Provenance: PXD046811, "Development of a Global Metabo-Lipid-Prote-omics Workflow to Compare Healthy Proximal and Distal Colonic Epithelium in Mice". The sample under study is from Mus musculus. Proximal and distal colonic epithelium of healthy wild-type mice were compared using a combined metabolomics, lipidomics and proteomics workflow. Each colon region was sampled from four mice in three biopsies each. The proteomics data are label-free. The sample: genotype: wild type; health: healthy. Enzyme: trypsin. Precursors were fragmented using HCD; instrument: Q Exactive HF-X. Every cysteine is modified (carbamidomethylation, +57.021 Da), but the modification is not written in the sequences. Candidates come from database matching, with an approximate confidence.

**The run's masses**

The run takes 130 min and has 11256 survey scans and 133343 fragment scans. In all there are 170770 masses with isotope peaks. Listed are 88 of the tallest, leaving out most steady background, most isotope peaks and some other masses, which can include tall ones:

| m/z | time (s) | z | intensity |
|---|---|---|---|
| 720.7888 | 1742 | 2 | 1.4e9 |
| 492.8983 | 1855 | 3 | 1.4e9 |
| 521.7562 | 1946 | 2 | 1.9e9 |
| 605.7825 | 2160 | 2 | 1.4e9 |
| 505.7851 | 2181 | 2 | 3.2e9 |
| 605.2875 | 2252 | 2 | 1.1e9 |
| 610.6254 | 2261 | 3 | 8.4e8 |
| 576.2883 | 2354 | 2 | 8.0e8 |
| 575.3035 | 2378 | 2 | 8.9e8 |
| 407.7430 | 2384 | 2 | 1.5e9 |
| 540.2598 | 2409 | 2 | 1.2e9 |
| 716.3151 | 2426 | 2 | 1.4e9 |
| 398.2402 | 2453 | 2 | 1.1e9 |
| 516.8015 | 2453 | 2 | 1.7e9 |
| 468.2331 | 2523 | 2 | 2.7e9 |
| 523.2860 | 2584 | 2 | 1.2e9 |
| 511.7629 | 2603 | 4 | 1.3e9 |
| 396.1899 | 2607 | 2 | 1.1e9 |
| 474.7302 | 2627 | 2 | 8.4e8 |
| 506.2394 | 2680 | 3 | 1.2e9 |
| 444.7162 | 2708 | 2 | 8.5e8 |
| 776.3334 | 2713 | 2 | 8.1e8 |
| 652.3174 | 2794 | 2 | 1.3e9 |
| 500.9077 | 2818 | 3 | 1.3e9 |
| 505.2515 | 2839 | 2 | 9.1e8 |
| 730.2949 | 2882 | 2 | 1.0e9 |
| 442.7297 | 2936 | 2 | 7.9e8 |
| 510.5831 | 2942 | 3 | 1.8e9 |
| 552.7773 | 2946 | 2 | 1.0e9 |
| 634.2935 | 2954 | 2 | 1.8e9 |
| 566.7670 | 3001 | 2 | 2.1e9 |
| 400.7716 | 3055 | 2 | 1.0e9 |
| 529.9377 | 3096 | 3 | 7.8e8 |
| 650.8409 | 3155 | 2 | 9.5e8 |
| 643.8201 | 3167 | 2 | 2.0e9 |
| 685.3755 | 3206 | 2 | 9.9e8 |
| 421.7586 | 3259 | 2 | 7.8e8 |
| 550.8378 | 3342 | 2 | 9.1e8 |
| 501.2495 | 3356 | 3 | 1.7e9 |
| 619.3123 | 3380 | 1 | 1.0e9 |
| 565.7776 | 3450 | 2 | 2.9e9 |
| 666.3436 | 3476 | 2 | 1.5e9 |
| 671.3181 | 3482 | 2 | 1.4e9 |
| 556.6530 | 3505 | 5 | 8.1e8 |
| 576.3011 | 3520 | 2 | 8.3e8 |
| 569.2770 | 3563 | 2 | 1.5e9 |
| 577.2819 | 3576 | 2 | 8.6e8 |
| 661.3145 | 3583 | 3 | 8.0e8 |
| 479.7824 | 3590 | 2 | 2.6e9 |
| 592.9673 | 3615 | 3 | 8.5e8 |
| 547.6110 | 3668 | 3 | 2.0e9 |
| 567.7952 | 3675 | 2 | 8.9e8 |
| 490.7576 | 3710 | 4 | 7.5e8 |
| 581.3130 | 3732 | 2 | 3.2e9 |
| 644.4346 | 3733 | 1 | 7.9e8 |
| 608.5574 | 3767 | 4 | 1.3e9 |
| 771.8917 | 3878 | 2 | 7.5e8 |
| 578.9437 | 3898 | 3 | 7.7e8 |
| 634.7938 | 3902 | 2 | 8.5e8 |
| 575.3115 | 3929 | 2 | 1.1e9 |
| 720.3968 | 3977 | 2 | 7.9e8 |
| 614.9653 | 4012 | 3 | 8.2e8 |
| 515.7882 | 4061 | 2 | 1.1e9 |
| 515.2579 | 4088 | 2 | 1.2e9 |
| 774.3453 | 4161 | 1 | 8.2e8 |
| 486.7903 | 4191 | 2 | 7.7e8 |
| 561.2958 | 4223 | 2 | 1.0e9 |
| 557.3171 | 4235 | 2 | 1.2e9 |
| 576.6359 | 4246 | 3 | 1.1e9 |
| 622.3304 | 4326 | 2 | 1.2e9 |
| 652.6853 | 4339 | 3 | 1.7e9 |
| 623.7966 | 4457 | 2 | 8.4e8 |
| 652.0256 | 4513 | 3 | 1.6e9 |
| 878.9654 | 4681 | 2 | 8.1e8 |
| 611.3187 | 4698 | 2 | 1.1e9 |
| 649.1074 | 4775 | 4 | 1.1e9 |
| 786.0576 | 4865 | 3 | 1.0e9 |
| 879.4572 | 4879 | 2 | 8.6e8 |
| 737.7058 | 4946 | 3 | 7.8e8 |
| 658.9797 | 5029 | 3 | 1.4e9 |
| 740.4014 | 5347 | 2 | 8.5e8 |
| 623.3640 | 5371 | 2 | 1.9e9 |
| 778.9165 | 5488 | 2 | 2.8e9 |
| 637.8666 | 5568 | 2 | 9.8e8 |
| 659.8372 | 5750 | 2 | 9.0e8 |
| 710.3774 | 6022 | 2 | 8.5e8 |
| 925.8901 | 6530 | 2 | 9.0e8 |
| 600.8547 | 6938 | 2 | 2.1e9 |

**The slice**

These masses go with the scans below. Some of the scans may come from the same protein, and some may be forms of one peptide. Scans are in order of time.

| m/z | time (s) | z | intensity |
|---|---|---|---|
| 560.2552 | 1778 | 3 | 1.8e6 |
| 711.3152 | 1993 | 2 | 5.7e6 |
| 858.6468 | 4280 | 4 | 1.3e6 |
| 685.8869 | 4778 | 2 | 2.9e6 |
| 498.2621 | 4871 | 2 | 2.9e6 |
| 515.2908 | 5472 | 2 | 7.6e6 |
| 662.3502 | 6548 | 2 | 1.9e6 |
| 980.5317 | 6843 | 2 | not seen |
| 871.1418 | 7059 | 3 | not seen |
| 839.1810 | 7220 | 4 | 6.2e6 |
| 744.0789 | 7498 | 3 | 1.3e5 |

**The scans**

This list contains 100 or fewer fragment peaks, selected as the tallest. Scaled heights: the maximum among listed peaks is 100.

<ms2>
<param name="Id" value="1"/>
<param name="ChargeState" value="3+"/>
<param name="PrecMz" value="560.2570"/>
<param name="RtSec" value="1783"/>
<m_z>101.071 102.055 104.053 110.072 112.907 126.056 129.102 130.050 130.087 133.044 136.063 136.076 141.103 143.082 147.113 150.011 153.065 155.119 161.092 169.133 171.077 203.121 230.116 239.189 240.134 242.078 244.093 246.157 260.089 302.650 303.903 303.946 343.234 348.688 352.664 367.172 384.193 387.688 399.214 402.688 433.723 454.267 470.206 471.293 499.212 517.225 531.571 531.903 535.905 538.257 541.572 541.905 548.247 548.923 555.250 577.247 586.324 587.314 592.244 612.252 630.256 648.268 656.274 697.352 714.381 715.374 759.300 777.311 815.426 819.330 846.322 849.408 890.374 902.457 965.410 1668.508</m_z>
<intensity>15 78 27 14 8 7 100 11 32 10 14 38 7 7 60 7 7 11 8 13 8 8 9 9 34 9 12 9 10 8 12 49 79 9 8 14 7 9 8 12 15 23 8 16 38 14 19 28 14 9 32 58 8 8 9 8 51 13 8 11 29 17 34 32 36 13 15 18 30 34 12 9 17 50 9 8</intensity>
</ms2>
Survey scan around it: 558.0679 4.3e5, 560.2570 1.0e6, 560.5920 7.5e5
Candidates:
#1 EKGSDMESTQDQPVK	almost certain, 99%
Source protein: Glycylpeptide N-tetradecanoyltransferase 1 (Nmt1, O70310)
Annotation: 147.11: y1, 343.23: y3, 471.29: y4, 586.32: y5, 714.38: y6, 815.43: y7, 902.46: y8, 517.23: b5, 648.27: b6, 777.31: b7, 129.10: y1-H2O, 130.09: y1-NH3, 454.27: y4-NH3, 697.35: y6-NH3, 348.69: y6-H2O²⁺, 399.21: y7-H2O²⁺, 240.13: b2-H2O, 384.19: b4-H2O, 499.21: b5-H2O, 630.26: b6-H2O, 759.30: b7-H2O, 846.32: b8-H2O, 102.06: a1, 230.12: int(TQ), 242.08: int(GSD-H2O), 244.09: int(QD), 260.09: int(GSD), 101.07: immonium Q, 104.05: immonium M

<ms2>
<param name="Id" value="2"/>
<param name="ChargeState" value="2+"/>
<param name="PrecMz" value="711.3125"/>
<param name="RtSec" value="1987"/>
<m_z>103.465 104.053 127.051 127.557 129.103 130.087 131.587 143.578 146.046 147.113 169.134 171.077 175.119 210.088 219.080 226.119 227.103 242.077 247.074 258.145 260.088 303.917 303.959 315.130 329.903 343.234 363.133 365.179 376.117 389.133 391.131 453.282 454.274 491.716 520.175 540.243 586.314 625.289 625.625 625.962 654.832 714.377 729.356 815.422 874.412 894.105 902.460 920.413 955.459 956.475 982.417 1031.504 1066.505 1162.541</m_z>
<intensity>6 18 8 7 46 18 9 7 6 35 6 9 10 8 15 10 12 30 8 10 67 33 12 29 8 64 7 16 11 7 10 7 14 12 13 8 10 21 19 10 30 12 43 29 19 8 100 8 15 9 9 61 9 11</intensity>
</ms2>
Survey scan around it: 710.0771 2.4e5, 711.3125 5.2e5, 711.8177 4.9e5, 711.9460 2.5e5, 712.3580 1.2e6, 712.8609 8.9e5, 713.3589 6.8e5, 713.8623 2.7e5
Against scan 1, this peptide measures about 257.14 Da lighter. Shared peaks include scan 1's y1, y3, y5, y6, y7 and y8. Moved by the same mass: scan 1's b5 to 260.09 (b3 here), b6 to 391.13 (b4 here), b7 to 520.18 (b5 here).
Candidates:
#1 GSDMESTQDQPVK	almost certain, 99%
Source protein: Glycylpeptide N-tetradecanoyltransferase 1 (Nmt1, O70310)
Annotation: 147.11: y1, 343.23: y3, 586.31: y5, 714.38: y6, 815.42: y7, 902.46: y8, 1031.50: y9, 1162.54: y10, 260.09: b3, 391.13: b4, 520.18: b5, 129.10: y1-H2O, 130.09: y1-NH3, 453.28: y4-H2O, 454.27: y4-NH3, 127.05: b2-H2O, 242.08: b3-H2O, 363.13: a4, 219.08: int(DM-CO), 226.12: int(QP), 247.07: int(DM), 376.12: int(DME), 104.05: immonium M

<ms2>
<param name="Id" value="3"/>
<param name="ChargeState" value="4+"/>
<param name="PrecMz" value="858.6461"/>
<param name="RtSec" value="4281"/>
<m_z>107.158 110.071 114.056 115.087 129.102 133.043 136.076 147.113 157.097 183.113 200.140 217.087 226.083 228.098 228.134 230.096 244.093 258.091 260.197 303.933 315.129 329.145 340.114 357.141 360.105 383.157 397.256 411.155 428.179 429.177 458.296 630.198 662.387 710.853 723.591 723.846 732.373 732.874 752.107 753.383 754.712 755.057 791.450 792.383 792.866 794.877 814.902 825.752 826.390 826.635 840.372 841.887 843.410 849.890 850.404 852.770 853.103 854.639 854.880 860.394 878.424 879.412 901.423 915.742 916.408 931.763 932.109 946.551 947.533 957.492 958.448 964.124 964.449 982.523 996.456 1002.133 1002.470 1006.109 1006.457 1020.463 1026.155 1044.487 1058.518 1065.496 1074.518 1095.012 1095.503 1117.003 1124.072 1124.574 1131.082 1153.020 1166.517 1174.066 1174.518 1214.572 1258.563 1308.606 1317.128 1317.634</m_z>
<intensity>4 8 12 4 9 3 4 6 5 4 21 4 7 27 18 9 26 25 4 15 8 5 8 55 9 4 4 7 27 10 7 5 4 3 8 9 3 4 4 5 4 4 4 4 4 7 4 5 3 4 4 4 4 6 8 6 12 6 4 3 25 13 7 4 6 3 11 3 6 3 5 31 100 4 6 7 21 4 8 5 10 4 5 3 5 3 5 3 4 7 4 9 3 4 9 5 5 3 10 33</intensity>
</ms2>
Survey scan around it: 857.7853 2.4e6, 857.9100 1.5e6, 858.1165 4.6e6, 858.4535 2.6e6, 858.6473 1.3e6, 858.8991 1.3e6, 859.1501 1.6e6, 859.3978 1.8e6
Candidates:
#1 (ac)-ANEANPCPCDIGHKLEYGGMGHEVQVEHIK	almost certain, 99%
Source protein: Carboxymethylenebutenolidase homolog (Cmbl, Q8R1G2)
Annotation: 147.11: y1, 260.20: y2, 397.26: y3, 710.85: y13²⁺, 792.38: y14²⁺, 1131.08: y20²⁺, 1317.13: y23²⁺, 878.42: y23³⁺, 931.76: y24³⁺, 964.12: y25³⁺, 1002.13: y26³⁺, 114.06: b1, 228.10: b2, 357.14: b3, 428.18: b4, 860.39: b15²⁺, 129.10: y1-H2O, 1308.61: y23-NH3²⁺, 340.11: b3-NH3, 411.16: b4-NH3, 329.15: a3, 315.13: int(NEA), 630.20: int(PCPCD), 110.07: immonium H, 133.04: immonium C(cam), 136.08: immonium Y, 1002.47: y26³⁺ 13C

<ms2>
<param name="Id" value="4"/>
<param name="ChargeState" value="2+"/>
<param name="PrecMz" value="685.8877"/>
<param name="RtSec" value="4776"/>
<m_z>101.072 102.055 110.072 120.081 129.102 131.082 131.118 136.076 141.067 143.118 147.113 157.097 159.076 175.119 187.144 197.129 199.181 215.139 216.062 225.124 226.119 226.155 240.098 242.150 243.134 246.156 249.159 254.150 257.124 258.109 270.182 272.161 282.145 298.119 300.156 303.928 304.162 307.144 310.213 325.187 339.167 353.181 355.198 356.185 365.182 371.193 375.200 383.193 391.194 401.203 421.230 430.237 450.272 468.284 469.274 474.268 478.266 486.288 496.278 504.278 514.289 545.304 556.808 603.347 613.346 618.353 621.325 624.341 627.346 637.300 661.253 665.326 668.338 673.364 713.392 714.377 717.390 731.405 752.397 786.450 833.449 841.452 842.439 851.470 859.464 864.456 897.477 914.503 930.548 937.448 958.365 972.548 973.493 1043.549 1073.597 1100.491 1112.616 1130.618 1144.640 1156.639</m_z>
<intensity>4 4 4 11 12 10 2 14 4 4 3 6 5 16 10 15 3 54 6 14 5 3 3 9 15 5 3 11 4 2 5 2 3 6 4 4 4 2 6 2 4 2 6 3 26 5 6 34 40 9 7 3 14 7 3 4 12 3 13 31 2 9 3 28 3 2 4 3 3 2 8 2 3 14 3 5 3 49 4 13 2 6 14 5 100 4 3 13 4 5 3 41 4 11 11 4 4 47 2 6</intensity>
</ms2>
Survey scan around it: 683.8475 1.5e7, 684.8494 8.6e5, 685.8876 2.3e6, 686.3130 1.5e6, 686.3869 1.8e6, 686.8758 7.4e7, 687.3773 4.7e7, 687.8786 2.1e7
Candidates:
#1 LTLEQLQAVEAR	almost certain, 99%
Source protein: U8 snoRNA-decapping enzyme (Nudt16, Q6P3D0)
Annotation: 175.12: y1, 246.16: y2, 375.20: y3, 474.27: y4, 545.30: y5, 673.36: y6, 786.45: y7, 914.50: y8, 1043.55: y9, 1156.64: y10, 215.14: b2, 897.48: y8-NH3, 197.13: b2-H2O, 310.21: b3-H2O, 187.14: a2, 101.07: immonium Q, 102.06: immonium E
Apparently also in the isolation window: ELGTIQQVISER, charge 2, m/z 686.88; its peaks: 243.13: b2, 300.16: b3, 304.16: y2, 391.19: y3, 401.20: b4, 504.28: y4, 514.29: b5, 603.35: y5, 731.41: y6, 859.46: y7, 972.55: y8, 1073.60: y9, 1130.62: y10

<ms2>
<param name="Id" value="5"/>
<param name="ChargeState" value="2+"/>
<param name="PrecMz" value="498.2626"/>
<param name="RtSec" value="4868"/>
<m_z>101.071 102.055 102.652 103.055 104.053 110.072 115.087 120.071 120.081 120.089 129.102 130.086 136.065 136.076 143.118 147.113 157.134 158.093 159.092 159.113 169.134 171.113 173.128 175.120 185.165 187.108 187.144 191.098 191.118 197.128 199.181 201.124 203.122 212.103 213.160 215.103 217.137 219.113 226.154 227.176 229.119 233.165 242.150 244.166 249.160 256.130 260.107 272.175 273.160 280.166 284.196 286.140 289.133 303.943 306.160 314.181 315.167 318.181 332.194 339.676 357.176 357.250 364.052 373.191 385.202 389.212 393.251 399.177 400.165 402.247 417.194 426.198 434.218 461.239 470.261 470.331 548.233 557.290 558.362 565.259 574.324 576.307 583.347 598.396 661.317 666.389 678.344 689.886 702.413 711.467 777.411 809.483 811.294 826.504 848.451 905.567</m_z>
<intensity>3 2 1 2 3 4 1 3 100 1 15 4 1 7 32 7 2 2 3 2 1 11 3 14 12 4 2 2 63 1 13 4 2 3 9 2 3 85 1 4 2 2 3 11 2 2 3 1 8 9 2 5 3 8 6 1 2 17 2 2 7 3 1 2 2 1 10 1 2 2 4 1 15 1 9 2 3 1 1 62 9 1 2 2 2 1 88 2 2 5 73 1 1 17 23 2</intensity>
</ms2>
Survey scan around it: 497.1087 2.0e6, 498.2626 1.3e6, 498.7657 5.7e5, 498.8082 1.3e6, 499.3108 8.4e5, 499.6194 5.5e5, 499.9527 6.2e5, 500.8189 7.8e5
Candidates:
#1 FAVLMQMR	almost certain, 99%
Source protein: U8 snoRNA-decapping enzyme (Nudt16, Q6P3D0)
Annotation: 175.12: y1, 306.16: y2, 434.22: y3, 565.26: y4, 678.34: y5, 339.68: y5²⁺, 777.41: y6, 389.21: y6²⁺, 848.45: y7, 219.11: b2, 318.18: b3, 158.09: y1-NH3, 289.13: y2-NH3, 417.19: y3-NH3, 548.23: y4-NH3, 661.32: y5-NH3, 191.12: a2, 185.17: int(VL-CO), 213.16: int(VL), 260.11: int(MQ), 284.20: int(AVL), 373.19: int(LMQ), 101.07: immonium Q, 104.05: immonium M, 120.08: immonium F
Apparently also in the isolation window: AVDLQILPK, charge 2, m/z 498.81; its peaks: 147.11: y1, 171.11: b2, 244.17: y2, 286.14: b3, 357.25: y3, 470.33: y4, 598.40: y5, 826.50: y7

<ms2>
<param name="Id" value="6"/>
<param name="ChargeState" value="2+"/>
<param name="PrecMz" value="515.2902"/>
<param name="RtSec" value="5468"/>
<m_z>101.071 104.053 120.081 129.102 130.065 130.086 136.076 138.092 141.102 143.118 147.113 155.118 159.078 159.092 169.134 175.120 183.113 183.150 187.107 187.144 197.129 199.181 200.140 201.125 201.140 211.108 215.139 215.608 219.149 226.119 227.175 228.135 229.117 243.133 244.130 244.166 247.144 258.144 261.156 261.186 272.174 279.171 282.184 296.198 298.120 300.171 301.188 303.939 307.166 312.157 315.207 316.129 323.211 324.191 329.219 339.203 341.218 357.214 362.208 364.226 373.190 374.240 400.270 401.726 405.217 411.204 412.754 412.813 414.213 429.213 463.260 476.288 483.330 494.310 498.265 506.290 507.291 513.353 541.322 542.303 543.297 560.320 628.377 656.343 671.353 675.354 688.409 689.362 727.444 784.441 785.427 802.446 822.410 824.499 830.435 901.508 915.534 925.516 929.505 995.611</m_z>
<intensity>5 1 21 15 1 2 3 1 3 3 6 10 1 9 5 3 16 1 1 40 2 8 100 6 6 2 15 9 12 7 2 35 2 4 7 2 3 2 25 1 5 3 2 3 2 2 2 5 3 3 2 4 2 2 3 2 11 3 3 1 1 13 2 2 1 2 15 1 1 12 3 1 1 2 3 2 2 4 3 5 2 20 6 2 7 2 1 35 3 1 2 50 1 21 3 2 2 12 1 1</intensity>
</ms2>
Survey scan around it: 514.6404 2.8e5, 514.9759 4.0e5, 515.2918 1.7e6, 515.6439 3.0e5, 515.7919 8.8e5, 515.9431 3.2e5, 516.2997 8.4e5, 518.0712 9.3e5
Candidates:
#1 NLIEWLNK	almost certain, 99%
Source protein: Carboxymethylenebutenolidase homolog (Cmbl, Q8R1G2)
Annotation: 147.11: y1, 261.16: y2, 374.24: y3, 560.32: y4, 689.36: y5, 802.45: y6, 401.73: y6²⁺, 915.53: y7, 228.14: b2, 341.22: b3, 656.34: b5, 129.10: y1-H2O, 130.09: y1-NH3, 244.13: y2-NH3, 357.21: y3-NH3, 543.30: y4-NH3, 671.35: y5-H2O, 784.44: y6-H2O, 785.43: y6-NH3, 211.11: b2-NH3, 323.21: b3-H2O, 324.19: b3-NH3, 200.14: a2, 506.29: parent-H2O²⁺, 199.18: int(LI-CO), 215.14: int(IE-CO), 227.18: int(LI), 243.13: int(IE), 272.17: int(WL-CO), 298.12: int(EW-H2O), 300.17: int(WL), 316.13: int(EW), 411.20: int(IEW-H2O), 414.21: int(WLN), 429.21: int(IEW), 159.09: immonium W

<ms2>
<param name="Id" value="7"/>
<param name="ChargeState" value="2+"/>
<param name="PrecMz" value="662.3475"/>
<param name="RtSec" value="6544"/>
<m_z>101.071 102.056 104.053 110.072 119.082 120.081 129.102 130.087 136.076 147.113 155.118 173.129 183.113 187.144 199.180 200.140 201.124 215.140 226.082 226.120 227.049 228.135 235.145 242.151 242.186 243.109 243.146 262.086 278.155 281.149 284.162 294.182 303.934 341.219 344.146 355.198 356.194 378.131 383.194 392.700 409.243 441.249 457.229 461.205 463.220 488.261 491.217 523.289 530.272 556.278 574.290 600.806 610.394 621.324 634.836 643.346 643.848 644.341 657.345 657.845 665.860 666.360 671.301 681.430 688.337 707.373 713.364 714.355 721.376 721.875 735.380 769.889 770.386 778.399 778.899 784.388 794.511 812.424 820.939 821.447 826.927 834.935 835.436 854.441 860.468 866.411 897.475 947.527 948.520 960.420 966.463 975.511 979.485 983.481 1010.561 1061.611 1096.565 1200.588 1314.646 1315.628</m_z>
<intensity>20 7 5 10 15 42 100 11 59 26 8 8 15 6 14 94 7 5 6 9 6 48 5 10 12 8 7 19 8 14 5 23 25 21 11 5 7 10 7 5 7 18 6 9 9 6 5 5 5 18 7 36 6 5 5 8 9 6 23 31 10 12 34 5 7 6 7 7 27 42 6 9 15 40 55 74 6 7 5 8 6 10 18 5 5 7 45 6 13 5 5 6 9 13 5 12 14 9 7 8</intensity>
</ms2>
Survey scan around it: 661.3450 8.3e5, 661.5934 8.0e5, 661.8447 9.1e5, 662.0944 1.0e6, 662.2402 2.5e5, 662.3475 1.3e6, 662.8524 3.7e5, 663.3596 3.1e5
Relative to scan 6, this peptide measures about 294.11 Da heavier. Recurring here: scan 6's b2 and b3. Shifted by that mass: that scan's y4 to 854.44 (y6 here), y5 to 983.48 (y7 here), y6 to 1096.57 (y8 here).
Candidates:
#1 NLIEW(diox)LNKYV	highly likely, 90%
Source protein: Carboxymethylenebutenolidase homolog (Cmbl, Q8R1G2)
Annotation: 281.15: y2, 409.24: y3, 523.29: y4, 854.44: y6, 983.48: y7, 1096.57: y8, 228.14: b2, 341.22: b3, 688.34: b5, 966.46: y7-NH3, 671.30: b5-NH3, 784.39: b6-NH3, 200.14: a2, 461.21: int(IEW(diox)), 574.29: int(LIEW(diox)), 102.06: immonium E, 136.08: immonium Y

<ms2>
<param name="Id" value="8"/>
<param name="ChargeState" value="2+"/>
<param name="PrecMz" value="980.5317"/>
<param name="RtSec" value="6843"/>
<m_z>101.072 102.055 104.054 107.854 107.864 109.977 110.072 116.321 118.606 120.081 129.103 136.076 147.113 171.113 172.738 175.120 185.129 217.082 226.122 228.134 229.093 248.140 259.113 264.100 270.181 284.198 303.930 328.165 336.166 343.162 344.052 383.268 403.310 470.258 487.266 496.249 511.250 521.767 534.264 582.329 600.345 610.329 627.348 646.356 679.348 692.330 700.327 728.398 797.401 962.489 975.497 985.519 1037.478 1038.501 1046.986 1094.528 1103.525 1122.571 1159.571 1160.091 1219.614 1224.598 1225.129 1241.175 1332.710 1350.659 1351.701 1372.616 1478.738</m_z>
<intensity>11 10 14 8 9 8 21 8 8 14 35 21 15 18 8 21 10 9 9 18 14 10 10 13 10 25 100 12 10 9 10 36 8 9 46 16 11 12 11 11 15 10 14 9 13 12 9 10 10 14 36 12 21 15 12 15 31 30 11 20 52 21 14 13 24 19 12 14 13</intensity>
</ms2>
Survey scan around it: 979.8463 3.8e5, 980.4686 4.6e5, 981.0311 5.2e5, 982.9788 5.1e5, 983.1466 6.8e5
Candidates:
#1 AVIVVQDIFGW(kyn)QLPNTR	highly likely, 85%
Source protein: Carboxymethylenebutenolidase homolog (Cmbl, Q8R1G2)
Annotation: 175.12: y1, 487.27: y4, 600.35: y5, 728.40: y6, 975.50: y8, 1122.57: y9, 1350.66: y11, 1478.74: y12, 171.11: b2, 284.20: b3, 383.27: b4, 582.33: y5-H2O, 343.16: int(VQD), 101.07: immonium Q, 120.08: immonium F

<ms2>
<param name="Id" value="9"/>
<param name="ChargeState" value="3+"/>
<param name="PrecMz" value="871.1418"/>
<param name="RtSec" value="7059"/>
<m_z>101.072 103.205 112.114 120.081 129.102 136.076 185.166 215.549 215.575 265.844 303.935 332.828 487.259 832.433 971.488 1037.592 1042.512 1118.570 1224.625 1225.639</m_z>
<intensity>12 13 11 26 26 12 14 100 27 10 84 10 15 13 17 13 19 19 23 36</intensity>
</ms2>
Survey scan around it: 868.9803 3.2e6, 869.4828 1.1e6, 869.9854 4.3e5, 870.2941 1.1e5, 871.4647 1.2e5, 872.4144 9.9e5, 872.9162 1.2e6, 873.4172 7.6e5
Candidates:
#1 SPVDAGKAVIVVQDIFGWQLPNTR at M+1	about even, 60%
Source protein: Carboxymethylenebutenolidase homolog (Cmbl, Q8R1G2), if the peptide is right
Annotation: 487.26: y4, 971.49: y8, 1118.57: y9, 1037.59: b11, 101.07: immonium Q, 120.08: immonium F

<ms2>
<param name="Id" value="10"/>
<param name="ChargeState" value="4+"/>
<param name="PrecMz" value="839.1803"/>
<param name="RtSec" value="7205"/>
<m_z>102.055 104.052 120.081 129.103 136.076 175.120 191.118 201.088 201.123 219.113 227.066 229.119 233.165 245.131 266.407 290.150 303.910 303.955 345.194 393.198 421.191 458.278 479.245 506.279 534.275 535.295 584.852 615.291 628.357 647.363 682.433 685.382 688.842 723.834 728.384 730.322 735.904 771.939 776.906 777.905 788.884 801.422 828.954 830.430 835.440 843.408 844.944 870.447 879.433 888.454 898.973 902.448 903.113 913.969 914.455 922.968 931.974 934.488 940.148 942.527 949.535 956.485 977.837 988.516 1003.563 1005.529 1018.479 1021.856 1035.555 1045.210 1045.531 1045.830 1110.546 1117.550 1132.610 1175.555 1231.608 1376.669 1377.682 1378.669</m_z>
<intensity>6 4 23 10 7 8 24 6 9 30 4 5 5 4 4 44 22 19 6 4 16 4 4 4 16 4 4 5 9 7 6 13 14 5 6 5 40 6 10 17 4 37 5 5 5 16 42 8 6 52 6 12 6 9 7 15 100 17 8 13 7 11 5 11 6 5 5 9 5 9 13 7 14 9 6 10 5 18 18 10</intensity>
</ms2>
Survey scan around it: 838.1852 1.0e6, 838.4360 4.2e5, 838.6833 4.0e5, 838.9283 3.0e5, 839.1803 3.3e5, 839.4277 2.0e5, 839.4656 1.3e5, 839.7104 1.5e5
Candidates: unidentified
A peptide near this m/z would explain some peaks: AFAMIIDKLEEDISSSMTNSTAASRPPVTLR, charge 4, m/z 838.68; its peaks: 175.12: y1, 219.11: b2, 290.15: b3, 421.19: b4, 534.28: b5, 647.36: b6, 1003.56: b9, 1132.61: b10, 1376.67: b12

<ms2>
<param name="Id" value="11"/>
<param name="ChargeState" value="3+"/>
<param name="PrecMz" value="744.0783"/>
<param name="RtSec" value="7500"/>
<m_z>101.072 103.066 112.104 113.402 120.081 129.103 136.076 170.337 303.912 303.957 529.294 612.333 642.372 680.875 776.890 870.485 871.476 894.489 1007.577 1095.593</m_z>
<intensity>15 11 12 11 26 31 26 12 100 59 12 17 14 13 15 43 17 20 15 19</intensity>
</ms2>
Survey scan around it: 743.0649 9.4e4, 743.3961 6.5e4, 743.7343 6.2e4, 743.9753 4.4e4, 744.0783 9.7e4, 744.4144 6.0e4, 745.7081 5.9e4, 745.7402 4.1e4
Candidates:
#1 RFPQLLDPQQLAAEILSYK	highly likely, 90%
Source protein: Endoribonuclease ZC3H12A (Zc3h12a, Q5D1E7)
Annotation: 894.49: y8, 1007.58: y9, 680.88: y12²⁺, 529.29: b4, 642.37: b5, 870.49: b7, 1095.59: b9, 612.33: b10²⁺, 129.10: y1-H2O, 101.07: immonium Q, 120.08: immonium F, 136.08: immonium Y

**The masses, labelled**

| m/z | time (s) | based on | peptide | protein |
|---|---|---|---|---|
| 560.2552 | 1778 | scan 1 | EKGSDMESTQDQPVK | Nmt1 |
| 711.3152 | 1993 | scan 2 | GSDMESTQDQPVK | Nmt1 |
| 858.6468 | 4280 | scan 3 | (ac)-ANEANPCPCDIGHKLEYGGMGHEVQVEHIK | Cmbl |
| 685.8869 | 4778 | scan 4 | LTLEQLQAVEAR | Nudt16 |
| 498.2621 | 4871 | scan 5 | FAVLMQMR | Nudt16 |
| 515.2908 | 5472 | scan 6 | NLIEWLNK | Cmbl |
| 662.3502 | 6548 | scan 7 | NLIEW(diox)LNKYV | Cmbl |
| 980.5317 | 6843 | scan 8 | AVIVVQDIFGW(kyn)QLPNTR | Cmbl |
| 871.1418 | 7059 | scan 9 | SPVDAGKAVIVVQDIFGWQLPNTR at M+1 (uncertain) | Cmbl, if the peptide is right |
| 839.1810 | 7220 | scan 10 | no label | - |
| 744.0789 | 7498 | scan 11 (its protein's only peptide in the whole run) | RFPQLLDPQQLAAEILSYK | Zc3h12a (rests on one peptide) |

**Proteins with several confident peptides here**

- Scans 1 and 2: 2 peptides of Glycylpeptide N-tetradecanoyltransferase 1 (Nmt1, O70310). These scans cover residues 66-80 of its 496 residues.
- Scans 3, 6, 7 and 8: 4 peptides of Carboxymethylenebutenolidase homolog (Cmbl, Q8R1G2). These scans cover residues 2-31, 44-60 and 236-245 of its 245 residues. Scan 9 may belong here too.
- Scans 4 and 5: 2 peptides of U8 snoRNA-decapping enzyme (Nudt16, Q6P3D0). These scans cover residues 43-50 and 115-126 of its 195 residues.